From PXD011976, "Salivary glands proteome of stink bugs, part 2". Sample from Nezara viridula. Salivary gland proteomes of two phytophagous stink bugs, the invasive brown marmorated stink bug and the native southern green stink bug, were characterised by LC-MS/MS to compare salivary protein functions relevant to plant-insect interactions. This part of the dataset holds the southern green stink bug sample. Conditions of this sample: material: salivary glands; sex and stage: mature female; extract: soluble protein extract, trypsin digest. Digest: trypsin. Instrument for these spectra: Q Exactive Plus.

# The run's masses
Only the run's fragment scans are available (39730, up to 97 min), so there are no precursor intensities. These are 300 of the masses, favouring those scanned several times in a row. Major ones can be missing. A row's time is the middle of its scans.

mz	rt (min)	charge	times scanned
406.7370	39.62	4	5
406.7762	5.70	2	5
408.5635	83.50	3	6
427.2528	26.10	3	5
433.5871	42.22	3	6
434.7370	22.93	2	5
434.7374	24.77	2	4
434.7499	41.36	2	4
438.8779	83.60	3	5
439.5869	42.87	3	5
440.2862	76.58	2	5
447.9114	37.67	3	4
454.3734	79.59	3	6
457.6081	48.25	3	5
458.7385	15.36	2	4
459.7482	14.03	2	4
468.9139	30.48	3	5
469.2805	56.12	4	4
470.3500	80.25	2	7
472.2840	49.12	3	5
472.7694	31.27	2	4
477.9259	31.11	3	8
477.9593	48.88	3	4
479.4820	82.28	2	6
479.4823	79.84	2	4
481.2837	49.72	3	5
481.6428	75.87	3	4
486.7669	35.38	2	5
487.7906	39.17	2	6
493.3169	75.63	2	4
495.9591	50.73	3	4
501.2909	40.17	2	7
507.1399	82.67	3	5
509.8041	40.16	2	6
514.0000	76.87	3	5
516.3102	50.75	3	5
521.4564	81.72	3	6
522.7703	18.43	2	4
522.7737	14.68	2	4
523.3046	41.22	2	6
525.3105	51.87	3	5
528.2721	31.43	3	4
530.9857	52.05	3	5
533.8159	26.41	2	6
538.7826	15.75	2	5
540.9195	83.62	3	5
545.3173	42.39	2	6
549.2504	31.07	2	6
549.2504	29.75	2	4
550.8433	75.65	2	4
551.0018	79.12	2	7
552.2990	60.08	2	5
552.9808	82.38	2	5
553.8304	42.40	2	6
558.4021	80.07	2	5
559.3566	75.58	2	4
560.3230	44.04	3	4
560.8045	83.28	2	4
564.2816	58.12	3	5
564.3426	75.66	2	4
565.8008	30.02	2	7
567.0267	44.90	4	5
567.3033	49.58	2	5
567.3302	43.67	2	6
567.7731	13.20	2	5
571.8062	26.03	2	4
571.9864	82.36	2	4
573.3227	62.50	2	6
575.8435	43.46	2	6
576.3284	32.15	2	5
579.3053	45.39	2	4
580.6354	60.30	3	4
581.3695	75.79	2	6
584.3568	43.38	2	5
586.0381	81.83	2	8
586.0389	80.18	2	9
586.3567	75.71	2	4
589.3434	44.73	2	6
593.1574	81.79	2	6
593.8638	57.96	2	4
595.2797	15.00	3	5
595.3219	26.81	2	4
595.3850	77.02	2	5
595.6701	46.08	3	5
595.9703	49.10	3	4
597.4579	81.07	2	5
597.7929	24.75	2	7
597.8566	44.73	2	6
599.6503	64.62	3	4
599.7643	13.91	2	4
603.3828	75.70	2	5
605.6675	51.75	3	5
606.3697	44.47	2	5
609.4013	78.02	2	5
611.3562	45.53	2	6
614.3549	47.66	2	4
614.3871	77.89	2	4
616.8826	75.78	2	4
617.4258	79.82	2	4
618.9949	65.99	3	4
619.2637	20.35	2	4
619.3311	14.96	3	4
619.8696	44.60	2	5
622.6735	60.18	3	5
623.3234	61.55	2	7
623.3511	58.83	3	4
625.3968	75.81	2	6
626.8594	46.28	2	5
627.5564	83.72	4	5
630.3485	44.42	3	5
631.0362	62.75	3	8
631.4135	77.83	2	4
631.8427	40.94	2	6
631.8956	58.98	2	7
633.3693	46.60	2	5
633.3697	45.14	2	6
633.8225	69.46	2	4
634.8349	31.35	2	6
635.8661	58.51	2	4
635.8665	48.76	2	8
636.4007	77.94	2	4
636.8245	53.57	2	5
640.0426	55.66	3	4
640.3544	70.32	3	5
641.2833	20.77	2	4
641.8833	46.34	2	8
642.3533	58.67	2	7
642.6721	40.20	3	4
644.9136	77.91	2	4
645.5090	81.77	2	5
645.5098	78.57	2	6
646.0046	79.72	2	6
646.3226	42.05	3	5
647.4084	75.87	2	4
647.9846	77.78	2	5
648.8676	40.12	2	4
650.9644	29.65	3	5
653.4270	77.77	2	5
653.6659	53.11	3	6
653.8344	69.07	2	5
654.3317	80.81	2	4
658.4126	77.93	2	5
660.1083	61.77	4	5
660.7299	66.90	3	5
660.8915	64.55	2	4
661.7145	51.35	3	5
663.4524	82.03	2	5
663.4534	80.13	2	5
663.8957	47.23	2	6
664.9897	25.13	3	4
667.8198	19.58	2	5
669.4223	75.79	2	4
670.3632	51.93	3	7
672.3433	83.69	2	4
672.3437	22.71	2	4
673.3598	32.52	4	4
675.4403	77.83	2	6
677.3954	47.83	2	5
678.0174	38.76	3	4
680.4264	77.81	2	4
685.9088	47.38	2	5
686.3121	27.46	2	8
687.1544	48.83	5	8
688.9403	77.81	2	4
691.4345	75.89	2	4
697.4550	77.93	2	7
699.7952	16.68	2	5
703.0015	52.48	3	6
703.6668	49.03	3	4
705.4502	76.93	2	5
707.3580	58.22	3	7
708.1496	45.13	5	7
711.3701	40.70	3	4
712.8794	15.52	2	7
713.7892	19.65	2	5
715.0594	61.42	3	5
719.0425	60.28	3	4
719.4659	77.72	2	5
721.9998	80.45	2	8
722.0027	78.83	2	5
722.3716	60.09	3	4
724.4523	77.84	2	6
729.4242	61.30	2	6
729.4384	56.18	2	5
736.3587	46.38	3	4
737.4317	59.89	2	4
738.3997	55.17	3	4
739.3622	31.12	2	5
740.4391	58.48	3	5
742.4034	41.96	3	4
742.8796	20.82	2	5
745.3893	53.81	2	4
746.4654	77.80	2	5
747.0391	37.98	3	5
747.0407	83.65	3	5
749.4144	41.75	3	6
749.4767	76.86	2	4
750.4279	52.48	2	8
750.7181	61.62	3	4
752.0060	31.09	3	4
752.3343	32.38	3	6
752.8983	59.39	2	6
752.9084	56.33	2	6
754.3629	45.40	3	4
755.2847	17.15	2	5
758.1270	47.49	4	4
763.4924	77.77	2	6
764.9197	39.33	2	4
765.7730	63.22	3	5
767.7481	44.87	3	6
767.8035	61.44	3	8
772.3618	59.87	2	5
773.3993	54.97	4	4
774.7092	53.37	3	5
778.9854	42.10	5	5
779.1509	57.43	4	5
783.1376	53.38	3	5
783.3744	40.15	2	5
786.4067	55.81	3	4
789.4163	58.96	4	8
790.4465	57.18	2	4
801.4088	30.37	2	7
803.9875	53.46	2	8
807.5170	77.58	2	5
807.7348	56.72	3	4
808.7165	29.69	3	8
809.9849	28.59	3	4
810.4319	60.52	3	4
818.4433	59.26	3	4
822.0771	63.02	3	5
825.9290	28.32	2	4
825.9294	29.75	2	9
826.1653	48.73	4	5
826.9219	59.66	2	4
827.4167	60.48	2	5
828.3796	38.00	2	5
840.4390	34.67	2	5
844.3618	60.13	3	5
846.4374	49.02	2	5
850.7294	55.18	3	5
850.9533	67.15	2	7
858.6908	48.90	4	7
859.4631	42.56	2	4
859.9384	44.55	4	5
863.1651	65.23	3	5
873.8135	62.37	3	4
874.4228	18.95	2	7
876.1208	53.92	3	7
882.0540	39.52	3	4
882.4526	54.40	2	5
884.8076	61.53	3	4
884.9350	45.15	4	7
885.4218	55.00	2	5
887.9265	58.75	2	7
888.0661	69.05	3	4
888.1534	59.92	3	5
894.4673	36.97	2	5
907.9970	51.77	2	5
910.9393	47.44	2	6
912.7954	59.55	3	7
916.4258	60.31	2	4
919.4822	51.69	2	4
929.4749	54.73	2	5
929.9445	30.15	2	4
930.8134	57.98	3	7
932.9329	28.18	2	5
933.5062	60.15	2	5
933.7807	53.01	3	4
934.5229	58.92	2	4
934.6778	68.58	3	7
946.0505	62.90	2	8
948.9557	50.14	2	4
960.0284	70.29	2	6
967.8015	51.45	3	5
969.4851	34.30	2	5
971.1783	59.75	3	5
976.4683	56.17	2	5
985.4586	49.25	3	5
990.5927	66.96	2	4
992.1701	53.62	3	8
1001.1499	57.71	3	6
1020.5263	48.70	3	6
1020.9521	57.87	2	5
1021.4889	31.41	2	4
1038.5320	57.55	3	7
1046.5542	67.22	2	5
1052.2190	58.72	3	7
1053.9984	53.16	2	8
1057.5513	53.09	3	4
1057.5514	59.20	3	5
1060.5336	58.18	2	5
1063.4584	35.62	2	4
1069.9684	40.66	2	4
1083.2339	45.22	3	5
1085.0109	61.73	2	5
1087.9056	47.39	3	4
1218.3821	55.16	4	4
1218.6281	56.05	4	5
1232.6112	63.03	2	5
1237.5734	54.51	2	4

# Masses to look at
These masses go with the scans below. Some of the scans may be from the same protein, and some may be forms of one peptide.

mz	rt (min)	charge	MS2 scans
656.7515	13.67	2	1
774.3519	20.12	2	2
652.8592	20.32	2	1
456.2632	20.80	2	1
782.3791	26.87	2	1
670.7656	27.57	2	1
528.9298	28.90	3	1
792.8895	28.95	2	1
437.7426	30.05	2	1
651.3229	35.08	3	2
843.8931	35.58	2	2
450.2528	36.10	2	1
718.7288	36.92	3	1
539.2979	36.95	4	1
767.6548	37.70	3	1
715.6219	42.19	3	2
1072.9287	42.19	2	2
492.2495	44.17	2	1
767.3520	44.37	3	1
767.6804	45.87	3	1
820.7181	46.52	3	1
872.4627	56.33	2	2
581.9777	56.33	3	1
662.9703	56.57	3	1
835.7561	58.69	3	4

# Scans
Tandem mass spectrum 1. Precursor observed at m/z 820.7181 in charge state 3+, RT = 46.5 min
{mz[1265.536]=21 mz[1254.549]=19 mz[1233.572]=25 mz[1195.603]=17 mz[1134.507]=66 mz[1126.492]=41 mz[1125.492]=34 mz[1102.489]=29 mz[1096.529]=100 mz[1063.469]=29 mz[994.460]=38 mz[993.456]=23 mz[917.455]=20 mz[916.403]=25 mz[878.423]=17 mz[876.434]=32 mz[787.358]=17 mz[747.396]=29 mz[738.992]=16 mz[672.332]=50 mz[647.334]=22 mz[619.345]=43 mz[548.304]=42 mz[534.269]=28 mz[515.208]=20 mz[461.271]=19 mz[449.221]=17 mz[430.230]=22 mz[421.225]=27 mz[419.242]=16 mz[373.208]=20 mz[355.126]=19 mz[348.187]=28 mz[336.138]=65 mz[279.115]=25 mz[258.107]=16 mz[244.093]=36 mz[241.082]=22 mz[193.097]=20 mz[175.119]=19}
Possible identities:
- FMGLPTPEDNYVGYEQASLNSK (99%)
Source protein: Venom dipeptidyl peptidase 4 (NEZAVI_LOCUS2563, A0A9P0E667)
Annotation: 348.19: y3, 461.27: y4, 548.30: y5, 619.35: y6, 747.40: y7, 876.43: y8, 1096.53: y10, 1195.60: y11, 279.12: b2, 336.14: b3, 449.22: b4, 1102.49: b10, 1265.54: b11, 421.23: a4, 258.11: int(EQ)
Probable second peptide in the scan: GFGFVAFEDPEAAER, charge 2, m/z 821.38; its peaks: 175.12: y1, 672.33: y6, 787.36: y7, 916.40: y8, 1063.47: y9, 1134.51: y10, 1233.57: y11

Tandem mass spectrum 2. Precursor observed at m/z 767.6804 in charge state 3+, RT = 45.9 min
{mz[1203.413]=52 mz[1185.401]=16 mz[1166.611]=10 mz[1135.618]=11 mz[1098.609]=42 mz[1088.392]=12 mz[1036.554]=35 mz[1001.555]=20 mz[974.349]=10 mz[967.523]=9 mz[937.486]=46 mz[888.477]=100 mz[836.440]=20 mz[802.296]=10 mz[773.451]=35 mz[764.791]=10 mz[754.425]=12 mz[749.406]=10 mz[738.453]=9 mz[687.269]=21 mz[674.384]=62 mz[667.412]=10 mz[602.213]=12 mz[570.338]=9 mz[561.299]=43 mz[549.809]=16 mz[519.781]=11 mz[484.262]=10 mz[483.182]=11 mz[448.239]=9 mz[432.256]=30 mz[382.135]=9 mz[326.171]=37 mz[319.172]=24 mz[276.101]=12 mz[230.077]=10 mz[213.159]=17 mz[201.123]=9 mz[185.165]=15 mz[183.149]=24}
Possible identities:
- DEHTGFN[Deamidated]GDNDPIDVLEIGSR (98%)
Source protein: Inorganic pyrophosphatase (NEZAVI_LOCUS15188, A0A9P0HU81)
Annotation: 319.17: y3, 432.26: y4, 561.30: y5, 674.38: y6, 773.45: y7, 888.48: y8, 1001.56: y9, 1098.61: y10, 549.81: y10(2+), 382.14: b3, 483.18: b4, 687.27: b6, 802.30: b7, 974.35: b9, 1088.39: b10, 1203.41: b11, 602.21: b11(2+), 764.79: b14(2+), 1185.40: b11-H2O, 185.17: int(VL-CO), 213.16: int(VL), 230.08: int(DN), 326.17: int(DPI)

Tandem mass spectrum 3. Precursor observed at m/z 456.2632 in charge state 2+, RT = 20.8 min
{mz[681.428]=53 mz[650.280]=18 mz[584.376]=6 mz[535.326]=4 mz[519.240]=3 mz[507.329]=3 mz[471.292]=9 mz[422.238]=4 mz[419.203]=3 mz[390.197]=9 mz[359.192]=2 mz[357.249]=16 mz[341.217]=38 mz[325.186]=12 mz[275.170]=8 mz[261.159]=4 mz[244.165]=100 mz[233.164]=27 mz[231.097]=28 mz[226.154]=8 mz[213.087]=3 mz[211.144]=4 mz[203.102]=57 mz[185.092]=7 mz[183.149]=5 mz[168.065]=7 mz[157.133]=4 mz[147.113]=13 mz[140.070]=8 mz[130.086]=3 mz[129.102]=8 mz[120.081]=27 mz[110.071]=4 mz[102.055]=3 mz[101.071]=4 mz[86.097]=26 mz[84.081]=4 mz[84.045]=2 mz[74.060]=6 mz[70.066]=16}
Possible identities:
- TEPLNPIK (90%)
- TEPLNIPK (5%)
The peaks leave doubt about the order of one residue pair.
Source protein: Inorganic pyrophosphatase (NEZAVI_LOCUS15188, A0A9P0HU81)
Annotation (best match): 147.11: y1, 357.25: y3, 471.29: y4, 584.38: y5, 681.43: y6, 341.22: y6(2+), 231.10: b2, 129.10: y1-H2O, 130.09: y1-NH3, 213.09: b2-H2O, 74.06: a1, 203.10: a2, 183.15: int(PL-CO), 211.14: int(PL), 325.19: int(PLN), 422.24: int(PLNP), 535.33: int(PLNPI), 70.07: imm(P), 84.05: imm(E-H2O), 84.08: imm(K-NH3), 86.10: imm(L/I), 102.06: imm(E)

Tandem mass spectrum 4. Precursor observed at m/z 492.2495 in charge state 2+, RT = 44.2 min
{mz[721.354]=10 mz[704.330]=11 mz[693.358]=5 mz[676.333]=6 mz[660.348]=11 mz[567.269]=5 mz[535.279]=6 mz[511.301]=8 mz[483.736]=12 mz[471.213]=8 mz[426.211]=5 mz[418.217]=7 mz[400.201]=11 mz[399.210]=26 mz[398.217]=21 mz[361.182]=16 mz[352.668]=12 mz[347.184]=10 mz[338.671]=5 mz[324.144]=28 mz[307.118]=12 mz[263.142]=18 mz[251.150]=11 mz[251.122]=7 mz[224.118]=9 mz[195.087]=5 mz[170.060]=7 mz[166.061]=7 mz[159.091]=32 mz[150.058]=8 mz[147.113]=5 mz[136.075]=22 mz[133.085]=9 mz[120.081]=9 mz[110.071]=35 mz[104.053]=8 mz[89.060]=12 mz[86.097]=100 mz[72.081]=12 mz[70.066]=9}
Possible identities:
- WHFLHLM (99%)
Source protein: Inorganic pyrophosphatase (NEZAVI_LOCUS15188, A0A9P0HU81)
Annotation: 150.06: y1, 263.14: y2, 400.20: y3, 660.35: y5, 399.21: y6(2+), 324.14: b2, 471.21: b3, 721.35: b5, 361.18: b5(2+), 693.36: a5, 483.74: prec-NH3(2+), 251.15: int(LH), 398.22: int(HFL), 511.30: int(FLHL), 535.28: int(HFLH), 86.10: imm(L/I), 104.05: imm(M), 110.07: imm(H), 120.08: imm(F), 159.09: imm(W)

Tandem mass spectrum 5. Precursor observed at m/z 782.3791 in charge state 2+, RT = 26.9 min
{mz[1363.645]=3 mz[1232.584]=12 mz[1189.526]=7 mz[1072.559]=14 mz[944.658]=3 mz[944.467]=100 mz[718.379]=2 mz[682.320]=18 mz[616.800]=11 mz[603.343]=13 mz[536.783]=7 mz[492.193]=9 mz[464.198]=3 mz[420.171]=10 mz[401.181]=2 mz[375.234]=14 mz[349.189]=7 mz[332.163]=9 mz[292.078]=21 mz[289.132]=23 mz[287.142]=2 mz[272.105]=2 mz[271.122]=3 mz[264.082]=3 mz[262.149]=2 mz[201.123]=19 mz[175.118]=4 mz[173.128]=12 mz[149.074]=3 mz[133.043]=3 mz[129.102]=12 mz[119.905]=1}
Possible identities:
- SLMC[Carbamidomethyl]KPEDIDISR (99%)
Source protein: Inorganic pyrophosphatase (NEZAVI_LOCUS15188, A0A9P0HU81)
Annotation: 175.12: y1, 262.15: y2, 375.23: y3, 603.34: y5, 718.38: y6, 944.47: y8, 1072.56: y9, 536.78: y9(2+), 1232.58: y10, 616.80: y10(2+), 1363.65: y11, 682.32: y11(2+), 201.12: b2, 332.16: b3, 492.19: b4, 1189.53: b10, 173.13: a2, 464.20: a4, 264.08: int(MC[Carbamidomethyl]-CO), 289.13: int(C[Carbamidomethyl]K), 292.08: int(MC[Carbamidomethyl]), 420.17: int(MC[Carbamidomethyl]K), 133.04: imm(C(cam))

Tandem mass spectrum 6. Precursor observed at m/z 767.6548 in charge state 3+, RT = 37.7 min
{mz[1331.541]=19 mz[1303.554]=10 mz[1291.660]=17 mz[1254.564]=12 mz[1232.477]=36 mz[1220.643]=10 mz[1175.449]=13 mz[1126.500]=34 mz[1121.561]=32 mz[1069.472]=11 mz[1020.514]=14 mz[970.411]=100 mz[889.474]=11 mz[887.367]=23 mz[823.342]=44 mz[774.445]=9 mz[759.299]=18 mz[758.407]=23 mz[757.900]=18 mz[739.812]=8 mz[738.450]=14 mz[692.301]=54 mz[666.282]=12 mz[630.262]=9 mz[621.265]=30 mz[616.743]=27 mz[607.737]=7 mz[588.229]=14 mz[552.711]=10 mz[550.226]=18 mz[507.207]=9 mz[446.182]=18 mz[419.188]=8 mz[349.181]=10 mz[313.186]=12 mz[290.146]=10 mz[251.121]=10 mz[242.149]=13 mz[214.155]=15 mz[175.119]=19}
Possible identities:
- REC[Carbamidomethyl]PSEQC[Carbamidomethyl]GAGVFMAAMEDR (99%)
Source protein: Ubiquitin-ribosomal protein eS31 fusion protein (NEZAVI_LOCUS2952, A0A9P0E8I5)
Annotation: 175.12: y1, 290.15: y2, 419.19: y3, 550.23: y4, 621.27: y5, 692.30: y6, 823.34: y7, 970.41: y8, 1069.47: y9, 1126.50: y10, 1254.56: y12, 446.18: b3, 630.26: b5, 759.30: b6, 887.37: b7, 552.71: b9(2+), 1175.45: b10, 588.23: b10(2+), 1232.48: b11, 616.74: b11(2+), 1331.54: b12, 666.28: b12(2+), 739.81: b13(2+), 607.74: b11-H2O(2+), 1303.55: a12

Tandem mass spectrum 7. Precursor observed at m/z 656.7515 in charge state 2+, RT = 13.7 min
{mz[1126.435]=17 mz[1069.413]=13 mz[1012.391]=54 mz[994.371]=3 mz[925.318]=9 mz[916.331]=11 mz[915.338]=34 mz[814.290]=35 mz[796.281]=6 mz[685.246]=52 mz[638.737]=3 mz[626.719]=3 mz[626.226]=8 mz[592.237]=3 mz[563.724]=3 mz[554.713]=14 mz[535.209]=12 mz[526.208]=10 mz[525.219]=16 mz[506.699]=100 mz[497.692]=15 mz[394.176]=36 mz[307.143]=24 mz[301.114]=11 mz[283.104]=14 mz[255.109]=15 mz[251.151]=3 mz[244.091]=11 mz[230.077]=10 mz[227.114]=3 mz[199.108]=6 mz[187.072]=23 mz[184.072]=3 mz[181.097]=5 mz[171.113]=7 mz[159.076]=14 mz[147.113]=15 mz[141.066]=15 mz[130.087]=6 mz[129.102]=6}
Possible identities:
- ADGGPTEC[Carbamidomethyl]MSC[Carbamidomethyl]K (99%)
Source protein: Venom dipeptidyl peptidase 4 (NEZAVI_LOCUS2563, A0A9P0E667)
Annotation: 147.11: y1, 307.14: y2, 394.18: y3, 525.22: y4, 685.25: y5, 814.29: y6, 915.34: y7, 1012.39: y8, 506.70: y8(2+), 1069.41: y9, 535.21: y9(2+), 1126.44: y10, 563.72: y10(2+), 187.07: b2, 244.09: b3, 301.11: b4, 129.10: y1-H2O, 130.09: y1-NH3, 796.28: y6-H2O, 497.69: y8-H2O(2+), 526.21: y9-H2O(2+), 554.71: y10-H2O(2+), 283.10: b4-H2O, 159.08: a2, 171.11: int(PT-CO), 181.10: int(PT-H2O), 199.11: int(PT), 230.08: int(DGG)

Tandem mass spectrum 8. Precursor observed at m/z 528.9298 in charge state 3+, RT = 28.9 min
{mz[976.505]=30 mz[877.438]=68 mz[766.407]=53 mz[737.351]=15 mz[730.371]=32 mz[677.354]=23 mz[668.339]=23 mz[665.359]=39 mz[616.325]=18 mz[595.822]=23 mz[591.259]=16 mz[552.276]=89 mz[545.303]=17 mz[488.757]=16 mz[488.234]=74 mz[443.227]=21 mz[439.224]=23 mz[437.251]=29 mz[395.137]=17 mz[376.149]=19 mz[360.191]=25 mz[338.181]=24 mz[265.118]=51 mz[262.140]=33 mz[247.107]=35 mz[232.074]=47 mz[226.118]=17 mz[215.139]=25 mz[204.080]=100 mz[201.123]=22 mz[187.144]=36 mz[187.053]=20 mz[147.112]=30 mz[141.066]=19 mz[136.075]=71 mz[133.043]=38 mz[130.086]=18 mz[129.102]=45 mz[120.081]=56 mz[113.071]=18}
Possible identities:
- C[Carbamidomethyl]AYTLVFNKPEDK (99%)
Source protein: Ubiquitin-ribosomal protein eS31 fusion protein (NEZAVI_LOCUS2952, A0A9P0E8I5)
Annotation: 147.11: y1, 262.14: y2, 488.23: y4, 616.33: y5, 730.37: y6, 877.44: y7, 439.22: y7(2+), 976.51: y8, 488.76: y8(2+), 545.30: y9(2+), 595.82: y10(2+), 677.35: y11(2+), 232.07: b2, 395.14: b3, 129.10: y1-H2O, 130.09: y1-NH3, 591.26: b5-H2O, 133.04: a1, 204.08: a2, 187.14: int(TL-CO), 215.14: int(TL), 247.11: int(YT-H2O), 265.12: int(YT), 120.08: imm(F), 136.08: imm(Y)
Probable second peptide in the scan: EYTLDVYR, charge 2, m/z 529.76; its peaks: 338.18: y2, 437.25: y3, 552.28: y4, 665.36: y5, 766.41: y6

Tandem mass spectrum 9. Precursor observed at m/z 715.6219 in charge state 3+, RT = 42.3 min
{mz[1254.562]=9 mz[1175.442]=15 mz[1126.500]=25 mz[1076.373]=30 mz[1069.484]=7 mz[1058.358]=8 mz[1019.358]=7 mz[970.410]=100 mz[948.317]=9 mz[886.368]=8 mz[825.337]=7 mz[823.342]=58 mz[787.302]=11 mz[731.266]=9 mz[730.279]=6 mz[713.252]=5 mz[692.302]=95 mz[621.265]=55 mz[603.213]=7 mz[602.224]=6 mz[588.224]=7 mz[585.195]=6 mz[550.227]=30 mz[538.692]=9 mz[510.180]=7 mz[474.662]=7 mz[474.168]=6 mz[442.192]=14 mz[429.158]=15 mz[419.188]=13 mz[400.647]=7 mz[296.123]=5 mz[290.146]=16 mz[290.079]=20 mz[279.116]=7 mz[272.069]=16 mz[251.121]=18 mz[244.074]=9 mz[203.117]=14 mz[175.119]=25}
Compared with scan 6, this peptide measures about 156.10 Da lighter. The peaks in common include scan 6's y4, y5, y6, y7, y8, y9, y10 and y12. Shifted by that mass: scan 6's b3 to 290.08 (b2 here), b5 to 474.17 (b4 here), b6 to 603.21 (b5 here), b7 to 731.27 (b6 here), b10 to 1019.36 (b9 here).
Possible identities:
- EC[Carbamidomethyl]PSEQC[Carbamidomethyl]GAGVFMAAMEDR (99%)
Source protein: Ubiquitin-ribosomal protein eS31 fusion protein (NEZAVI_LOCUS2952, A0A9P0E8I5)
Annotation: 175.12: y1, 290.15: y2, 419.19: y3, 550.23: y4, 621.27: y5, 692.30: y6, 823.34: y7, 970.41: y8, 1069.48: y9, 1126.50: y10, 1254.56: y12, 290.08: b2, 474.17: b4, 603.21: b5, 731.27: b6, 948.32: b8, 1019.36: b9, 1076.37: b10, 1175.44: b11, 272.07: b2-H2O, 585.20: b5-H2O, 713.25: b6-H2O, 1058.36: b10-H2O, 251.12: int(FM-CO), 279.12: int(FM), 442.19: int(PSEQ), 602.22: int(PSEQC[Carbamidomethyl])

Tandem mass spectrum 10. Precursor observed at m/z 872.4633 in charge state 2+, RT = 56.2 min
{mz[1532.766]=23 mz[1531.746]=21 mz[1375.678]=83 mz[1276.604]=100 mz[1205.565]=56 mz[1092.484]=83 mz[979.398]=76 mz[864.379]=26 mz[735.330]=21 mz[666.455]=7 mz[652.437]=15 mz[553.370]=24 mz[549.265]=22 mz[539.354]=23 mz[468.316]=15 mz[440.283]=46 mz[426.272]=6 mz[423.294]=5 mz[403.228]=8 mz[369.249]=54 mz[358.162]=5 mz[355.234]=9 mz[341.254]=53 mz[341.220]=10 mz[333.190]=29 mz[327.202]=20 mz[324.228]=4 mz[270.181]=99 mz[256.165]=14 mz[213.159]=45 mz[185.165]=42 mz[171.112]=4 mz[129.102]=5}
Possible identities:
- VLGVVALIDEGETDWK (99%)
Source protein: Inorganic pyrophosphatase (NEZAVI_LOCUS15188, A0A9P0HU81)
Annotation: 333.19: y2, 549.27: y4, 735.33: y6, 864.38: y7, 979.40: y8, 1092.48: y9, 1205.57: y10, 1276.60: y11, 1375.68: y12, 1531.75: y14, 213.16: b2, 270.18: b3, 369.25: b4, 468.32: b5, 539.35: b6, 652.44: b7, 129.10: y1-H2O, 185.17: a2, 341.25: a4, 171.11: int(LG), 256.17: int(GVV), 327.20: int(GVVA), 358.16: int(IDE)

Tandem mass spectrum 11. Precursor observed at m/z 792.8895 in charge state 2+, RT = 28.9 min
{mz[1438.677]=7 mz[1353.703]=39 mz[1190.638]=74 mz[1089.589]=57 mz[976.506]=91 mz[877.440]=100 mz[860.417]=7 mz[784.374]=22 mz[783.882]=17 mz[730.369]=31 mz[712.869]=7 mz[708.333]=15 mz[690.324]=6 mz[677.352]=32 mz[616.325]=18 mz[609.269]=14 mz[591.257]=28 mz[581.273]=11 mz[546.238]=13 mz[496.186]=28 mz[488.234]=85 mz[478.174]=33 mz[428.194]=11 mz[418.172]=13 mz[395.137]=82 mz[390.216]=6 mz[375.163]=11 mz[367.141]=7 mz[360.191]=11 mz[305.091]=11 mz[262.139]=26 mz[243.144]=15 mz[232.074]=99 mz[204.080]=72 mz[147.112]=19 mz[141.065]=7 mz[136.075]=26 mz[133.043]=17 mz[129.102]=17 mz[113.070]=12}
The same neutral mass as scan 8, in a different charge state and at about the same time. The peaks in common include scan 8's y1, y2, y4, y5, y6, y7, y8 and y11(2+).
Possible identities:
- C[Carbamidomethyl]AYTLVFNKPEDK (99%)
Source protein: Ubiquitin-ribosomal protein eS31 fusion protein (NEZAVI_LOCUS2952, A0A9P0E8I5)
Annotation: 147.11: y1, 262.14: y2, 488.23: y4, 616.33: y5, 730.37: y6, 877.44: y7, 976.51: y8, 1089.59: y9, 1190.64: y10, 1353.70: y11, 677.35: y11(2+), 712.87: y12(2+), 232.07: b2, 395.14: b3, 496.19: b4, 609.27: b5, 708.33: b6, 1438.68: b12, 129.10: y1-H2O, 860.42: y7-NH3, 478.17: b4-H2O, 591.26: b5-H2O, 690.32: b6-H2O, 133.04: a1, 204.08: a2, 367.14: a3, 581.27: a5, 783.88: prec-H2O(2+), 784.37: prec-NH3(2+), 243.14: int(NK), 136.08: imm(Y)

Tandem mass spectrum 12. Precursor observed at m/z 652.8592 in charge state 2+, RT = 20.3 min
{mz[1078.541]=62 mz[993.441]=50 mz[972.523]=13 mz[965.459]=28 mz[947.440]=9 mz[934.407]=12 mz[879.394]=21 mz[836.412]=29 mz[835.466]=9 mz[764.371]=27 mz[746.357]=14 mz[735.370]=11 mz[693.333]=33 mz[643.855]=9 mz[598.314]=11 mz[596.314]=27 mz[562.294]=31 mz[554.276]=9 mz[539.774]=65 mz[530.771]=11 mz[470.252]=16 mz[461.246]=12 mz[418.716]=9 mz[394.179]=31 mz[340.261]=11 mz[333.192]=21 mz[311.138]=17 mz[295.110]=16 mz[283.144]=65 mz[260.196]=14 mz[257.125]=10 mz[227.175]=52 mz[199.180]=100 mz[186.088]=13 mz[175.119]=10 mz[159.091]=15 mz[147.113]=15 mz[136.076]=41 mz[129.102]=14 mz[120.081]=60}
Possible identities:
- IILETHQHWK (99%)
Source protein: Inorganic pyrophosphatase (NEZAVI_LOCUS15188, A0A9P0HU81)
Annotation: 147.11: y1, 333.19: y2, 470.25: y3, 598.31: y4, 735.37: y5, 836.41: y6, 418.72: y6(2+), 965.46: y7, 1078.54: y8, 539.77: y8(2+), 596.31: y9(2+), 227.18: b2, 340.26: b3, 835.47: b7, 972.52: b8, 129.10: y1-H2O, 947.44: y7-H2O, 530.77: y8-H2O(2+), 199.18: a2, 643.86: prec-H2O(2+), 159.09: imm(W)

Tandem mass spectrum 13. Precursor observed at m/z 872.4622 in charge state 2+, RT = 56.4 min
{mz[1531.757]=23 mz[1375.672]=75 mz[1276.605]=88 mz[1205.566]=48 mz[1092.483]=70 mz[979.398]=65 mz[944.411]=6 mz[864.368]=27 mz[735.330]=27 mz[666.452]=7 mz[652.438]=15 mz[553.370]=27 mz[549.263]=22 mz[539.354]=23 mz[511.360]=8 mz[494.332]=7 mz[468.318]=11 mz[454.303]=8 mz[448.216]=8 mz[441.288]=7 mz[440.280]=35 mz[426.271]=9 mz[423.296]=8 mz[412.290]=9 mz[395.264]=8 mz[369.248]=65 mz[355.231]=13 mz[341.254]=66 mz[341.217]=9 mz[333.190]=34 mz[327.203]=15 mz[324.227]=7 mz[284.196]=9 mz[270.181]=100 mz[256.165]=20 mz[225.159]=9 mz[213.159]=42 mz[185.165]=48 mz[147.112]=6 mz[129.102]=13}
The same precursor as scan 10 and at about the same time. Recurring here: that scan's y6, y7, y8, y9, y10, y11, y12 and y14.
Possible identities:
- VLGVVALIDEGETDWK (99%)
Source protein: Inorganic pyrophosphatase (NEZAVI_LOCUS15188, A0A9P0HU81)
Annotation: 147.11: y1, 333.19: y2, 448.22: y3, 549.26: y4, 735.33: y6, 864.37: y7, 979.40: y8, 1092.48: y9, 1205.57: y10, 1276.61: y11, 1375.67: y12, 1531.76: y14, 213.16: b2, 270.18: b3, 369.25: b4, 468.32: b5, 539.35: b6, 652.44: b7, 129.10: y1-H2O, 185.17: a2, 341.25: a4, 511.36: a6, 256.17: int(GVV), 284.20: int(VAL), 327.20: int(GVVA)

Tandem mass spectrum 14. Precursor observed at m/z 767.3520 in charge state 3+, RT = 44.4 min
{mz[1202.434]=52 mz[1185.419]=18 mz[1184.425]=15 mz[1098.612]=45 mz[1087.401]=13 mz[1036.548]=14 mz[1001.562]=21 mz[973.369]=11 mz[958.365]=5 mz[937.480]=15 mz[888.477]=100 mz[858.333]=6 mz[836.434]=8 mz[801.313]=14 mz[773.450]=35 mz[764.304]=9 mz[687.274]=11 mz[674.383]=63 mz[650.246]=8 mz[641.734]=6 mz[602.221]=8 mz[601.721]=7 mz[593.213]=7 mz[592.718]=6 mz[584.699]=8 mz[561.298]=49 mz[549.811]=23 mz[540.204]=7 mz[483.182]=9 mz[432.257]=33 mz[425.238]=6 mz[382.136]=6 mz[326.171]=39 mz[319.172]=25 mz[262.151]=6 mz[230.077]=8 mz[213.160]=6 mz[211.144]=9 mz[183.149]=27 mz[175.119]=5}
Relative to scan 2, this peptide measures about 0.99 Da lighter. Shared peaks include that scan's y4, y5, y6, y7, y8, y9, y10 and y10(2+). Moved by the same mass, divided by the ion's charge: scan 2's b7 to 801.31, b9 to 973.37, b10 to 1087.40, b11 to 1202.43, b11(2+) to 601.72.
Possible identities:
- DEHTGFNGDNDPIDVLEIGSR (99%)
Source protein: Inorganic pyrophosphatase (NEZAVI_LOCUS15188, A0A9P0HU81)
Annotation: 175.12: y1, 262.15: y2, 319.17: y3, 432.26: y4, 561.30: y5, 674.38: y6, 773.45: y7, 888.48: y8, 1001.56: y9, 1098.61: y10, 549.81: y10(2+), 382.14: b3, 483.18: b4, 540.20: b5, 687.27: b6, 801.31: b7, 858.33: b8, 973.37: b9, 1087.40: b10, 1202.43: b11, 601.72: b11(2+), 650.25: b12(2+), 764.30: b14(2+), 1184.43: b11-H2O, 1185.42: b11-NH3, 592.72: b11-H2O(2+), 593.21: b11-NH3(2+), 641.73: b12-NH3(2+), 183.15: int(PI-CO), 211.14: int(PI), 213.16: int(VL), 230.08: int(DN), 326.17: int(DPI), 425.24: int(PIDV), 602.22: b11(2+)+i

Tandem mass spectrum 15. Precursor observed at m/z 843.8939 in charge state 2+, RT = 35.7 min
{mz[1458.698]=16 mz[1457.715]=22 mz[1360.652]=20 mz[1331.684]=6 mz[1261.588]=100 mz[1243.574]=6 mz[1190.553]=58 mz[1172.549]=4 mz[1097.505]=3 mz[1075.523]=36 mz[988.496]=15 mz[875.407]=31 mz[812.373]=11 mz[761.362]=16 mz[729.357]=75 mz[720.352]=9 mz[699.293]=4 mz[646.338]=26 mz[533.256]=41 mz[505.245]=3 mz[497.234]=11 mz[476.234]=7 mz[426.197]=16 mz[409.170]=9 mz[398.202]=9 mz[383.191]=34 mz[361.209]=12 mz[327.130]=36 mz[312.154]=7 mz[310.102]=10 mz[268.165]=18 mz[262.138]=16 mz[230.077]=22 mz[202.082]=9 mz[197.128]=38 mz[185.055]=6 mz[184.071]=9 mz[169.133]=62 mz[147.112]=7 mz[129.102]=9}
Possible identities:
- NDPVADSLNDIGDVDK (99%)
Source protein: Inorganic pyrophosphatase (NEZAVI_LOCUS15188, A0A9P0HU81)
Annotation: 147.11: y1, 262.14: y2, 361.21: y3, 476.23: y4, 533.26: y5, 646.34: y6, 761.36: y7, 875.41: y8, 988.50: y9, 1075.52: y10, 1190.55: y11, 1261.59: y12, 1360.65: y13, 1457.72: y14, 729.36: y14(2+), 230.08: b2, 327.13: b3, 426.20: b4, 497.23: b5, 699.29: b7, 812.37: b8, 129.10: y1-H2O, 1172.55: y11-H2O, 1243.57: y12-H2O, 720.35: y14-H2O(2+), 310.10: b3-NH3, 409.17: b4-NH3, 202.08: a2, 398.20: a4, 169.13: int(PV-CO), 197.13: int(PV), 268.17: int(PVA), 312.15: int(DPV), 383.19: int(DPVA)

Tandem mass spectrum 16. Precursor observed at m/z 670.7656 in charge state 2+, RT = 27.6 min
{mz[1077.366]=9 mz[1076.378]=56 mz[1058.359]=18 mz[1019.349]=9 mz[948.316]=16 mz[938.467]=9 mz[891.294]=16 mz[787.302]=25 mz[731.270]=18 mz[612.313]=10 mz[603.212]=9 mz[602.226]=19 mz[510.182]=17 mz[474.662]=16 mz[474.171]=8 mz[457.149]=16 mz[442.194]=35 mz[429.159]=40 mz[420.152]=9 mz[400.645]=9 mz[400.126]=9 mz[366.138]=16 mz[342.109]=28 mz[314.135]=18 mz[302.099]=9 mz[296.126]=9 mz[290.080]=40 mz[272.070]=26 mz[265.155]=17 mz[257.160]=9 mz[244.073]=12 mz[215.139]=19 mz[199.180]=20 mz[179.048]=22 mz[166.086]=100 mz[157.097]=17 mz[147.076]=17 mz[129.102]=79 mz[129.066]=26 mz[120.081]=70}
Against scan 9, this peptide measures about 804.33 Da lighter. Recurring here: that scan's b2, b4, b5, b6, b8, b9 and b10. Shifted by that mass: scan 9's y8 to 166.09 (y1 here), y9 to 265.16 (y2 here).
Possible identities:
- EC[Carbamidomethyl]PSEQC[Carbamidomethyl]GAGVF (99%)
Source protein: Ubiquitin-ribosomal protein eS31 fusion protein (NEZAVI_LOCUS2952, A0A9P0E8I5)
Annotation: 166.09: y1, 265.16: y2, 290.08: b2, 474.17: b4, 603.21: b5, 731.27: b6, 891.29: b7, 948.32: b8, 1019.35: b9, 1076.38: b10, 272.07: b2-H2O, 1058.36: b10-H2O, 129.07: int(GA), 129.10: int(GV-CO), 157.10: int(GV), 296.13: int(PSE-H2O), 314.14: int(PSE), 442.19: int(PSEQ), 602.23: int(PSEQC[Carbamidomethyl]), 120.08: imm(F)

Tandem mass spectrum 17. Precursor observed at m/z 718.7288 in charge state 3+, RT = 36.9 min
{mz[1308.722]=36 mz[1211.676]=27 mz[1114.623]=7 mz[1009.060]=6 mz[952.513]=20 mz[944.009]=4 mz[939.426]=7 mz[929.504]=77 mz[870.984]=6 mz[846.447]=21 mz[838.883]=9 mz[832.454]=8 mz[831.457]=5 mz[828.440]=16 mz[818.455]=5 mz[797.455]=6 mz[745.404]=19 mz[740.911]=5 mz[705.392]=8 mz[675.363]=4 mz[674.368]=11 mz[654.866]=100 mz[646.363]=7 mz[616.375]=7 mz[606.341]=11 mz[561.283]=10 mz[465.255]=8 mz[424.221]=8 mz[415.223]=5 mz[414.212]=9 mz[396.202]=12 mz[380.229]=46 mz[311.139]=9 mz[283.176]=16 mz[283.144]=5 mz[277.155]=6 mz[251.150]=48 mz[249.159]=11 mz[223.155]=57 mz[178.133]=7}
Possible identities:
- HIYFLATPPGKPSELTLNR (99%)
Source protein: Venom dipeptidyl peptidase 4 (NEZAVI_LOCUS2563, A0A9P0E667)
Annotation: 616.38: y5, 832.45: y7, 929.50: y8, 465.26: y8(2+), 1114.62: y10, 1211.68: y11, 606.34: y11(2+), 1308.72: y12, 654.87: y12(2+), 740.91: y14(2+), 797.46: y15(2+), 870.98: y16(2+), 952.51: y17(2+), 1009.06: y18(2+), 251.15: b2, 414.21: b3, 561.28: b4, 674.37: b5, 745.40: b6, 846.45: b7, 705.39: b13(2+), 646.36: y12-NH3(2+), 944.01: y17-NH3(2+), 396.20: b3-H2O, 828.44: b7-H2O, 223.16: a2, 818.46: a7, 249.16: int(IY-CO), 277.16: int(IY), 283.14: int(YF-CO), 283.18: int(PGK), 311.14: int(YF), 380.23: int(PPGK), 424.22: int(IYF)

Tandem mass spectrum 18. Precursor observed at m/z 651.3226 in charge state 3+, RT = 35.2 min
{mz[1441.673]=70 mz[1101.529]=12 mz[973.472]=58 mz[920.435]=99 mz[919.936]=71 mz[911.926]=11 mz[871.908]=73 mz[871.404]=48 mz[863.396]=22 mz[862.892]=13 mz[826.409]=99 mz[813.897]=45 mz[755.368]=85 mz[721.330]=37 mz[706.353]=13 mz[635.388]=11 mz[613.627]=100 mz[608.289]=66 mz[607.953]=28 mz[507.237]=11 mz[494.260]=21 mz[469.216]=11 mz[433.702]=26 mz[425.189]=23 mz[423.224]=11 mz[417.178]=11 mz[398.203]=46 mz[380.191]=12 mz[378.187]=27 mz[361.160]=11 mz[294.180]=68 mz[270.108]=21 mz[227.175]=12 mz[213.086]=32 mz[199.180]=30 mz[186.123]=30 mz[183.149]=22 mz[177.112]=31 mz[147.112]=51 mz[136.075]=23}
Possible identities:
- IPDGKPENQFAFNAEFK (99%)
Source protein: Inorganic pyrophosphatase (NEZAVI_LOCUS15188, A0A9P0HU81)
Annotation: 147.11: y1, 294.18: y2, 423.22: y3, 494.26: y4, 755.37: y6, 378.19: y6(2+), 826.41: y7, 973.47: y8, 1101.53: y9, 608.29: y10(2+), 1441.67: y12, 721.33: y12(2+), 813.90: y14(2+), 871.40: y15(2+), 919.94: y16(2+), 613.63: y16(3+), 862.89: y15-NH3(2+), 183.15: a2, 186.12: int(GK), 213.09: int(PD), 270.11: int(PDG), 398.20: int(PDGK), 863.40: y15-NH3(2+)+i, 871.91: y15(2+)+i, 920.44: y16(2+)+i

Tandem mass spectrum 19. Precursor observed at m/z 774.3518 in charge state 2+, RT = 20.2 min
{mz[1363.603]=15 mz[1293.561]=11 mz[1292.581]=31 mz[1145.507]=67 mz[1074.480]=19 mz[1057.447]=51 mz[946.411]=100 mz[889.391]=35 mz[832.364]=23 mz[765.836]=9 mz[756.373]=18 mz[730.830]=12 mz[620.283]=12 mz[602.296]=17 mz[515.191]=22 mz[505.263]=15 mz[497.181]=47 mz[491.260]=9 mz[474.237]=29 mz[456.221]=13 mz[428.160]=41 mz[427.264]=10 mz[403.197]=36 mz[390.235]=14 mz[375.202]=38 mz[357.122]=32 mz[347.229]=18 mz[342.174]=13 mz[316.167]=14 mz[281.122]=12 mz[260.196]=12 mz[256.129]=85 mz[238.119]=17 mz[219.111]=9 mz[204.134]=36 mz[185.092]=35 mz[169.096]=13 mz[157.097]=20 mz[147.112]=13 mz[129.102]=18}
Possible identities:
- SPAFAQGGPDDDSVGK (99%)
Source protein: Inorganic pyrophosphatase (NEZAVI_LOCUS15188, A0A9P0HU81)
Annotation: 147.11: y1, 204.13: y2, 390.24: y4, 505.26: y5, 620.28: y6, 832.36: y8, 889.39: y9, 946.41: y10, 1074.48: y11, 1145.51: y12, 1292.58: y13, 1363.60: y14, 730.83: y15(2+), 185.09: b2, 256.13: b3, 403.20: b4, 474.24: b5, 602.30: b6, 129.10: y1-H2O, 1057.45: y11-NH3, 238.12: b3-H2O, 456.22: b5-H2O, 157.10: a2, 375.20: a4, 765.84: prec-NH3(2+), 169.10: int(PA), 219.11: int(AF), 316.17: int(PAF)

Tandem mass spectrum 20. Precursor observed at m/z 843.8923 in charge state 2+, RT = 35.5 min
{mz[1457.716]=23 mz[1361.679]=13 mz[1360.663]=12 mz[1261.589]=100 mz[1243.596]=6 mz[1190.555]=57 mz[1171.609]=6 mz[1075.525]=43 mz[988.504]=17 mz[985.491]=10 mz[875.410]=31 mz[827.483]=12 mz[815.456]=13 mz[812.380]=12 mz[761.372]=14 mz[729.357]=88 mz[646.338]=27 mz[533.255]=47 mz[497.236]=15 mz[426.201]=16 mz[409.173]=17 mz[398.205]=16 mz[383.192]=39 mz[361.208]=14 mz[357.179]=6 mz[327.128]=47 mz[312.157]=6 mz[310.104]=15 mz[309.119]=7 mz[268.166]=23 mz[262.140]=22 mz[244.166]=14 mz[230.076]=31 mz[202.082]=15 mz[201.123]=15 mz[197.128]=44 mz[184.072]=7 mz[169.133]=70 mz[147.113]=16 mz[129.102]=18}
The same precursor as scan 15 and at about the same time. The peaks in common include scan 15's y8, y9, y10, y11, y12, y13, y14 and y14(2+).
Possible identities:
- NDPVADSLNDIGDVDK (99%)
Source protein: Inorganic pyrophosphatase (NEZAVI_LOCUS15188, A0A9P0HU81)
Annotation: 147.11: y1, 262.14: y2, 361.21: y3, 533.26: y5, 646.34: y6, 761.37: y7, 875.41: y8, 988.50: y9, 1075.53: y10, 1190.56: y11, 1261.59: y12, 1360.66: y13, 1457.72: y14, 729.36: y14(2+), 230.08: b2, 327.13: b3, 426.20: b4, 497.24: b5, 812.38: b8, 129.10: y1-H2O, 1243.60: y12-H2O, 309.12: b3-H2O, 310.10: b3-NH3, 409.17: b4-NH3, 202.08: a2, 398.21: a4, 169.13: int(PV-CO), 197.13: int(PV), 201.12: int(SL), 268.17: int(PVA), 312.16: int(DPV), 383.19: int(DPVA)

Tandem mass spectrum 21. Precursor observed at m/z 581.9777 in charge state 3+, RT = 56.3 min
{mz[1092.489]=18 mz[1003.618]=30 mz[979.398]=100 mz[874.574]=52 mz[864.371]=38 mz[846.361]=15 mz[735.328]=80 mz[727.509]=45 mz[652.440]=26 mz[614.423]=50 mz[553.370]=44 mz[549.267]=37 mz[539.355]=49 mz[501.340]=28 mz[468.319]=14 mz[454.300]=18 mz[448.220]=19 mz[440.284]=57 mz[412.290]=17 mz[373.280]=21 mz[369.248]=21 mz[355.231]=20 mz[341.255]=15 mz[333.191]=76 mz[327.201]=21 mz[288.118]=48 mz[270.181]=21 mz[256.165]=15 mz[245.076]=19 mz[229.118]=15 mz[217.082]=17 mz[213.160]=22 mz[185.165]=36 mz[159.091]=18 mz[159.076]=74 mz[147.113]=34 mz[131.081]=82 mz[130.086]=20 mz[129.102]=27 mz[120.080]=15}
Same neutral mass as scan 10, at another charge and at about the same time. Shared peaks include that scan's b6, b7, y2, y4, y6, y7, y8 and y9.
Possible identities:
- VLGVVALIDEGETDWK (99%)
Source protein: Inorganic pyrophosphatase (NEZAVI_LOCUS15188, A0A9P0HU81)
Annotation: 147.11: y1, 333.19: y2, 448.22: y3, 549.27: y4, 735.33: y6, 864.37: y7, 979.40: y8, 1092.49: y9, 213.16: b2, 270.18: b3, 369.25: b4, 468.32: b5, 539.36: b6, 652.44: b7, 129.10: y1-H2O, 130.09: y1-NH3, 846.36: y7-H2O, 185.17: a2, 341.26: a4, 217.08: int(TD), 229.12: int(ID), 245.08: int(DE), 256.17: int(GVV), 327.20: int(GVVA), 159.09: imm(W)
Probable second peptide in the scan: SAEFLLQLLK, charge 2, m/z 581.35; its peaks: 159.08: b2, 288.12: b3, 373.28: y3, 501.34: y4, 614.42: y5, 727.51: y6, 874.57: y7, 1003.62: y8

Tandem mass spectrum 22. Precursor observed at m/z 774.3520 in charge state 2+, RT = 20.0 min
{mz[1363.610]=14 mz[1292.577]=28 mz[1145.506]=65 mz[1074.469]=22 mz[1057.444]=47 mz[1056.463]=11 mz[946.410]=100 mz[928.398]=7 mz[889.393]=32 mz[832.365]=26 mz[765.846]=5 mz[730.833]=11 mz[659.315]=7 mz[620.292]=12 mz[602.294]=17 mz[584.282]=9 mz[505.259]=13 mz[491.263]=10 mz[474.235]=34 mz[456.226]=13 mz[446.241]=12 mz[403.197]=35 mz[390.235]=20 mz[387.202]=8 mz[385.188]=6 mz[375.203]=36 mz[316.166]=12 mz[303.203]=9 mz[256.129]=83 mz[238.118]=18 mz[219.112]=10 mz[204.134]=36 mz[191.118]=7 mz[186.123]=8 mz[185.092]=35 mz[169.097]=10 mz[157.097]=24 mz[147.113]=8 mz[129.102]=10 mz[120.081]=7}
Same precursor as scan 19 and at about the same time. Shared peaks include scan 19's y8, y9, y10, y11, y12, y13, y14 and y15(2+).
Possible identities:
- SPAFAQGGPDDDSVGK (99%)
Source protein: Inorganic pyrophosphatase (NEZAVI_LOCUS15188, A0A9P0HU81)
Annotation: 147.11: y1, 204.13: y2, 303.20: y3, 390.24: y4, 505.26: y5, 620.29: y6, 832.37: y8, 889.39: y9, 946.41: y10, 1074.47: y11, 1145.51: y12, 1292.58: y13, 1363.61: y14, 730.83: y15(2+), 185.09: b2, 256.13: b3, 403.20: b4, 474.24: b5, 602.29: b6, 659.32: b7, 129.10: y1-H2O, 186.12: y2-H2O, 1056.46: y11-H2O, 1057.44: y11-NH3, 238.12: b3-H2O, 385.19: b4-H2O, 456.23: b5-H2O, 584.28: b6-H2O, 157.10: a2, 375.20: a4, 446.24: a5, 765.85: prec-NH3(2+), 169.10: int(PA), 191.12: int(AF-CO), 219.11: int(AF), 316.17: int(PAF), 387.20: int(PAFA), 120.08: imm(F)

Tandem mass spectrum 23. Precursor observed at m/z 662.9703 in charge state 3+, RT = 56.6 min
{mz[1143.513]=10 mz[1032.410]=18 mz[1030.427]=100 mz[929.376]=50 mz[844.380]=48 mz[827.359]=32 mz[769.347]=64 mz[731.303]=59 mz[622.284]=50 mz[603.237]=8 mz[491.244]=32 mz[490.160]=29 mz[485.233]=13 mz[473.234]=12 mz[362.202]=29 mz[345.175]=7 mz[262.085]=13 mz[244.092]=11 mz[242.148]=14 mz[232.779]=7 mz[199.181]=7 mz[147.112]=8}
Possible identities:
- IQNEMDIITC[Carbamidomethyl]FMENTK (99%)
Source protein: Venom dipeptidyl peptidase 4 (NEZAVI_LOCUS2563, A0A9P0E667)
Annotation: 147.11: y1, 362.20: y3, 491.24: y4, 622.28: y5, 769.35: y6, 929.38: y7, 1030.43: y8, 1143.51: y9, 242.15: b2, 485.23: b4, 731.30: b6, 844.38: b7, 345.18: y3-NH3, 473.23: y4-H2O, 827.36: b7-NH3, 244.09: int(NE), 262.09: int(TC[Carbamidomethyl]), 490.16: int(NEMD)

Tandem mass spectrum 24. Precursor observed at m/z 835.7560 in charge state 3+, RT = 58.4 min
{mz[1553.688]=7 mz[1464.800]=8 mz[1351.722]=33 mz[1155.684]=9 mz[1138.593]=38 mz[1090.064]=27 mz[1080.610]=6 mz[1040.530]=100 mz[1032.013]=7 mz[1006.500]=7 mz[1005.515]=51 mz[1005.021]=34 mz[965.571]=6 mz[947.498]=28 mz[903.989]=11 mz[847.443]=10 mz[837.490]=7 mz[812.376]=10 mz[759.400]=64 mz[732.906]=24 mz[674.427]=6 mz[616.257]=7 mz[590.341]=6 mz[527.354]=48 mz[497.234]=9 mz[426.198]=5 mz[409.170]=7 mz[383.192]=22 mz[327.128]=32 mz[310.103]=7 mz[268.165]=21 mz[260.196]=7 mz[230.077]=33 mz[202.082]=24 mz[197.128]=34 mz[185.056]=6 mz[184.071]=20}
Compared with scan 15, the neutral mass is about 818.47 Da heavier. Shared peaks include that scan's b2, b3, b4, b5 and b8. Moved by the same mass, divided by the ion's charge: scan 15's y1 to 965.57 (y8 here), y2 to 1080.61 (y9 here), y5 to 1351.72 (y12 here), y6 to 1464.80 (y13 here), y14(2+) to 1138.59 (y21(2+) here).
Possible identities:
- NDPVADSLNDIGDVDKYFPGLLK (99%)
Source protein: Inorganic pyrophosphatase (NEZAVI_LOCUS15188, A0A9P0HU81)
Annotation: 260.20: y2, 527.35: y5, 674.43: y6, 837.49: y7, 965.57: y8, 1080.61: y9, 590.34: y10(2+), 1351.72: y12, 1464.80: y13, 732.91: y13(2+), 847.44: y15(2+), 903.99: y16(2+), 947.50: y17(2+), 1005.02: y18(2+), 1040.53: y19(2+), 1090.06: y20(2+), 1138.59: y21(2+), 759.40: y21(3+), 230.08: b2, 327.13: b3, 426.20: b4, 497.23: b5, 812.38: b8, 1032.01: y19-NH3(2+), 310.10: b3-NH3, 409.17: b4-NH3, 202.08: a2, 197.13: int(PV), 268.17: int(PVA), 383.19: int(DPVA), 1005.52: y18(2+)+i

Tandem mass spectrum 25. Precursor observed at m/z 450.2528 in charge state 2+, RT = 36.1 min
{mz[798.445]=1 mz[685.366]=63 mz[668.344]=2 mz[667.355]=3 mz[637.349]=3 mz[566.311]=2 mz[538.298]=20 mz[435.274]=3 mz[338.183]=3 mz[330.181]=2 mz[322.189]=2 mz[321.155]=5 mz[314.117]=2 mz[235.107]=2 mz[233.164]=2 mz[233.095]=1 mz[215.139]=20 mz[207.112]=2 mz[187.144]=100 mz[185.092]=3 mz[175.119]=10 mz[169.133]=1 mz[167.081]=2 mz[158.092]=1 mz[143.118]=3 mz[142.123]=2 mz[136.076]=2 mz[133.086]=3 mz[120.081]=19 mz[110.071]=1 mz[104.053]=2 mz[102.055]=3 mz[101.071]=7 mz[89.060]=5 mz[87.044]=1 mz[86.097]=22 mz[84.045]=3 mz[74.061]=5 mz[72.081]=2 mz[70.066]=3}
Possible identities:
- TLFSIYR (99%)
Source protein: Venom dipeptidyl peptidase 4 (NEZAVI_LOCUS2563, A0A9P0E667)
Annotation: 175.12: y1, 338.18: y2, 538.30: y4, 685.37: y5, 798.45: y6, 215.14: b2, 158.09: y1-NH3, 321.16: y2-NH3, 667.36: y5-H2O, 668.34: y5-NH3, 74.06: a1, 187.14: a2, 207.11: int(FS-CO), 235.11: int(FS), 86.10: imm(L/I), 120.08: imm(F), 136.08: imm(Y)

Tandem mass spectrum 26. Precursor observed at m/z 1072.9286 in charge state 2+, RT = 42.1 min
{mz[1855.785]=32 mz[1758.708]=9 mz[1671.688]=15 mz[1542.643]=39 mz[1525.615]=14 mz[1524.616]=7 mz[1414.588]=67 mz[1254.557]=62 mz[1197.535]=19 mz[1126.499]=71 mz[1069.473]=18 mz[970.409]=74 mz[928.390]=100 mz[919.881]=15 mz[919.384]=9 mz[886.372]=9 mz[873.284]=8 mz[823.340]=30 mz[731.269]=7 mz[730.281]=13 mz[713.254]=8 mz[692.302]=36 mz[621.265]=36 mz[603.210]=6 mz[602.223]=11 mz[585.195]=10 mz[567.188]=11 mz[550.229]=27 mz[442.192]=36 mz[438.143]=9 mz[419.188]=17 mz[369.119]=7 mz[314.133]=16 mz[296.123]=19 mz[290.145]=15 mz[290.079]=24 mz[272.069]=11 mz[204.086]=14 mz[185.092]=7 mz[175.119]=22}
The same neutral mass as scan 9, at another charge and at about the same time. Shared peaks include scan 9's y4, y5, y6, y7, y8, y9, y10 and y12.
Possible identities:
- EC[Carbamidomethyl]PSEQC[Carbamidomethyl]GAGVFMAAMEDR (99%)
Source protein: Ubiquitin-ribosomal protein eS31 fusion protein (NEZAVI_LOCUS2952, A0A9P0E8I5)
Annotation: 175.12: y1, 290.15: y2, 419.19: y3, 550.23: y4, 621.27: y5, 692.30: y6, 823.34: y7, 970.41: y8, 1069.47: y9, 1126.50: y10, 1197.54: y11, 1254.56: y12, 1414.59: y13, 1542.64: y14, 1671.69: y15, 1758.71: y16, 1855.79: y17, 928.39: y17(2+), 290.08: b2, 603.21: b5, 731.27: b6, 1525.62: y14-NH3, 919.38: y17-H2O(2+), 919.88: y17-NH3(2+), 272.07: b2-H2O, 369.12: b3-H2O, 585.20: b5-H2O, 713.25: b6-H2O, 873.28: b7-H2O, 185.09: int(PS), 296.12: int(PSE-H2O), 314.13: int(PSE), 442.19: int(PSEQ), 602.22: int(PSEQC[Carbamidomethyl])

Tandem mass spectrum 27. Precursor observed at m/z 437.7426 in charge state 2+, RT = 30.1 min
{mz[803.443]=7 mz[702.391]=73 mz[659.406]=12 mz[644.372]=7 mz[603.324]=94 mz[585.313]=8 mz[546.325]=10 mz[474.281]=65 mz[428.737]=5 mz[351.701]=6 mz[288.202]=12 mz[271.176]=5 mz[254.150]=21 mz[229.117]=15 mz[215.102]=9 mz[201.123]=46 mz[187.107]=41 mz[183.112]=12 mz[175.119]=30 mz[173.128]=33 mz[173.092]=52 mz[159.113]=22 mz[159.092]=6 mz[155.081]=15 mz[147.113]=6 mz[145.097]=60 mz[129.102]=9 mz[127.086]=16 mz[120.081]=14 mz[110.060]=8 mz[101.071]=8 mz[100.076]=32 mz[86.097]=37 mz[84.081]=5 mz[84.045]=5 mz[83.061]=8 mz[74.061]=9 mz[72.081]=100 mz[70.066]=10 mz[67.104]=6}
Possible identities:
- ATVEWLR (99%)
Source protein: Inorganic pyrophosphatase (NEZAVI_LOCUS15188, A0A9P0HU81)
Annotation: 175.12: y1, 288.20: y2, 474.28: y3, 603.32: y4, 702.39: y5, 351.70: y5(2+), 803.44: y6, 173.09: b2, 271.18: y2-NH3, 585.31: y4-H2O, 155.08: b2-H2O, 254.15: b3-H2O, 145.10: a2, 428.74: prec-H2O(2+), 173.13: int(TV-CO), 183.11: int(TV-H2O), 201.12: int(TV), 229.12: int(VE), 72.08: imm(V), 74.06: imm(T), 84.05: imm(E-H2O), 86.10: imm(L/I), 159.09: imm(W)

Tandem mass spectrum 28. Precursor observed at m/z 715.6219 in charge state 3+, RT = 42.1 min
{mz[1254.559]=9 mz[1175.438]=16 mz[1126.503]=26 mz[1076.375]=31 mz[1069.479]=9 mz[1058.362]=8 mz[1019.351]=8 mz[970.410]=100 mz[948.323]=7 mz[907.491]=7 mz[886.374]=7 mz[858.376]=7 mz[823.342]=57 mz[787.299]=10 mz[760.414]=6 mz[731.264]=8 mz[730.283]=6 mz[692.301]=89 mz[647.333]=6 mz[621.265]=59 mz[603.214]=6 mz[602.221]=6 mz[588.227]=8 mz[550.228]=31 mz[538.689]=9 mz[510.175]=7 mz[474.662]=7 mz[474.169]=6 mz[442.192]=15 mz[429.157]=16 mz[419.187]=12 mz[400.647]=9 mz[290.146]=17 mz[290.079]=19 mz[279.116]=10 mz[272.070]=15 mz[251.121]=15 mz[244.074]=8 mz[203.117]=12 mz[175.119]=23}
The same precursor as scan 9 and at about the same time. The peaks in common include that scan's y4, y5, y6, y7, y8, y9, y10 and y12.
Possible identities:
- EC[Carbamidomethyl]PSEQC[Carbamidomethyl]GAGVFMAAMEDR (99%)
Source protein: Ubiquitin-ribosomal protein eS31 fusion protein (NEZAVI_LOCUS2952, A0A9P0E8I5)
Annotation: 175.12: y1, 290.15: y2, 419.19: y3, 550.23: y4, 621.27: y5, 692.30: y6, 823.34: y7, 970.41: y8, 1069.48: y9, 1126.50: y10, 1254.56: y12, 290.08: b2, 474.17: b4, 731.26: b6, 948.32: b8, 1019.35: b9, 1076.38: b10, 1175.44: b11, 272.07: b2-H2O, 1058.36: b10-H2O, 251.12: int(FM-CO), 279.12: int(FM), 442.19: int(PSEQ), 602.22: int(PSEQC[Carbamidomethyl])

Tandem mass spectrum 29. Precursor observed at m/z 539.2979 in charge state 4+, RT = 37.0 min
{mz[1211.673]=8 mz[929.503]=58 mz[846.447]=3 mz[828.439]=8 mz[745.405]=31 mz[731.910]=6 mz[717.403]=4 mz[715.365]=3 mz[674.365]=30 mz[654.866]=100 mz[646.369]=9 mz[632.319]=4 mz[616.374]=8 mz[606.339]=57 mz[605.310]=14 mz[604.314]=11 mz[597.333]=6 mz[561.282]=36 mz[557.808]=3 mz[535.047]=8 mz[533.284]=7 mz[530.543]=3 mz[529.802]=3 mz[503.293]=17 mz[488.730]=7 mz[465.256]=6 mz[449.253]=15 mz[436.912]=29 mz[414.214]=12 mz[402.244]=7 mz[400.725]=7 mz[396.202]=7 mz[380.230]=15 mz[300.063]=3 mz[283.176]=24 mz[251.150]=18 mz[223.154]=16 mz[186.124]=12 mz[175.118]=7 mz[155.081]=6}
Same neutral mass as scan 17, at another charge and at about the same time. The peaks in common include scan 17's b6, b7, y5, y8, y8(2+), y11, y11(2+) and y12(2+).
Possible identities:
- HIYFLATPPGKPSELTLNR (99%)
Source protein: Venom dipeptidyl peptidase 4 (NEZAVI_LOCUS2563, A0A9P0E667)
Annotation: 175.12: y1, 402.24: y3, 503.29: y4, 616.37: y5, 929.50: y8, 465.26: y8(2+), 557.81: y10(2+), 1211.67: y11, 606.34: y11(2+), 654.87: y12(2+), 436.91: y12(3+), 251.15: b2, 414.21: b3, 561.28: b4, 674.37: b5, 745.41: b6, 846.45: b7, 597.33: y11-H2O(2+), 731.91: y14-H2O(2+), 396.20: b3-H2O, 828.44: b7-H2O, 223.15: a2, 533.28: a4, 646.37: a5, 717.40: a6, 155.08: int(PG), 186.12: int(GK), 283.18: int(PGK), 380.23: int(PPGK)

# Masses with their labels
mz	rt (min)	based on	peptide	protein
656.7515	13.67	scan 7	ADGGPTEC[Carbamidomethyl]MSC[Carbamidomethyl]K	Venom dipeptidyl peptidase 4 (A0A9P0E667)
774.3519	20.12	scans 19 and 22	SPAFAQGGPDDDSVGK	Inorganic pyrophosphatase (A0A9P0HU81)
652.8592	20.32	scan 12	IILETHQHWK	Inorganic pyrophosphatase (A0A9P0HU81)
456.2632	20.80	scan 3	TEPLNPIK	Inorganic pyrophosphatase (A0A9P0HU81)
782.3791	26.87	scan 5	SLMC[Carbamidomethyl]KPEDIDISR	Inorganic pyrophosphatase (A0A9P0HU81)
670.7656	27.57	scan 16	EC[Carbamidomethyl]PSEQC[Carbamidomethyl]GAGVF	Ubiquitin-ribosomal protein eS31 fusion protein (A0A9P0E8I5)
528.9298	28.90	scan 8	C[Carbamidomethyl]AYTLVFNKPEDK	Ubiquitin-ribosomal protein eS31 fusion protein (A0A9P0E8I5)
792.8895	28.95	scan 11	C[Carbamidomethyl]AYTLVFNKPEDK	Ubiquitin-ribosomal protein eS31 fusion protein (A0A9P0E8I5)
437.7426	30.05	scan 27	ATVEWLR	Inorganic pyrophosphatase (A0A9P0HU81)
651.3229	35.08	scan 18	IPDGKPENQFAFNAEFK	Inorganic pyrophosphatase (A0A9P0HU81)
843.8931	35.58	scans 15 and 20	NDPVADSLNDIGDVDK	Inorganic pyrophosphatase (A0A9P0HU81)
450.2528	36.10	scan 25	TLFSIYR	Venom dipeptidyl peptidase 4 (A0A9P0E667)
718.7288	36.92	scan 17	HIYFLATPPGKPSELTLNR	Venom dipeptidyl peptidase 4 (A0A9P0E667)
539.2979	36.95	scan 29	HIYFLATPPGKPSELTLNR	Venom dipeptidyl peptidase 4 (A0A9P0E667)
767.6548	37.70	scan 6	REC[Carbamidomethyl]PSEQC[Carbamidomethyl]GAGVFMAAMEDR	Ubiquitin-ribosomal protein eS31 fusion protein (A0A9P0E8I5)
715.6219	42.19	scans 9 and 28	EC[Carbamidomethyl]PSEQC[Carbamidomethyl]GAGVFMAAMEDR	Ubiquitin-ribosomal protein eS31 fusion protein (A0A9P0E8I5)
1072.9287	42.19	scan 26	EC[Carbamidomethyl]PSEQC[Carbamidomethyl]GAGVFMAAMEDR	Ubiquitin-ribosomal protein eS31 fusion protein (A0A9P0E8I5)
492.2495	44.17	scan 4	WHFLHLM	Inorganic pyrophosphatase (A0A9P0HU81)
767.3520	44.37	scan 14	DEHTGFNGDNDPIDVLEIGSR	Inorganic pyrophosphatase (A0A9P0HU81)
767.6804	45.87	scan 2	DEHTGFN[Deamidated]GDNDPIDVLEIGSR	Inorganic pyrophosphatase (A0A9P0HU81)
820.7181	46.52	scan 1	FMGLPTPEDNYVGYEQASLNSK	Venom dipeptidyl peptidase 4 (A0A9P0E667)
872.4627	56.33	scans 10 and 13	VLGVVALIDEGETDWK	Inorganic pyrophosphatase (A0A9P0HU81)
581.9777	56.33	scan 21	VLGVVALIDEGETDWK	Inorganic pyrophosphatase (A0A9P0HU81)
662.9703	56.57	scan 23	IQNEMDIITC[Carbamidomethyl]FMENTK	Venom dipeptidyl peptidase 4 (A0A9P0E667)
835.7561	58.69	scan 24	NDPVADSLNDIGDVDKYFPGLLK	Inorganic pyrophosphatase (A0A9P0HU81)

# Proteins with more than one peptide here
- Scans 1, 7, 17, 23, 25 and 29: 5 peptides of Venom dipeptidyl peptidase 4 (NEZAVI_LOCUS2563, A0A9P0E667). These scans cover residues 369-384, 462-480, 483-494, 639-645 and 720-741 of its 814 residues.
- Scans 2, 3, 4, 5, 10, 12, 13, 14, 15, 18, 19, 20, 21, 22, 24 and 27: 11 peptides of Inorganic pyrophosphatase (NEZAVI_LOCUS15188, A0A9P0HU81). These scans cover residues 102-109, 147-167, 179-194, 201-230, 234-250, 258-280 and 304-326 of its 326 residues.
- Scans 6, 8, 9, 11, 16, 26 and 28: 4 peptides of Ubiquitin-ribosomal protein eS31 fusion protein (NEZAVI_LOCUS2952, A0A9P0E8I5). These scans cover residues 119-138 and 144-156 of its 156 residues.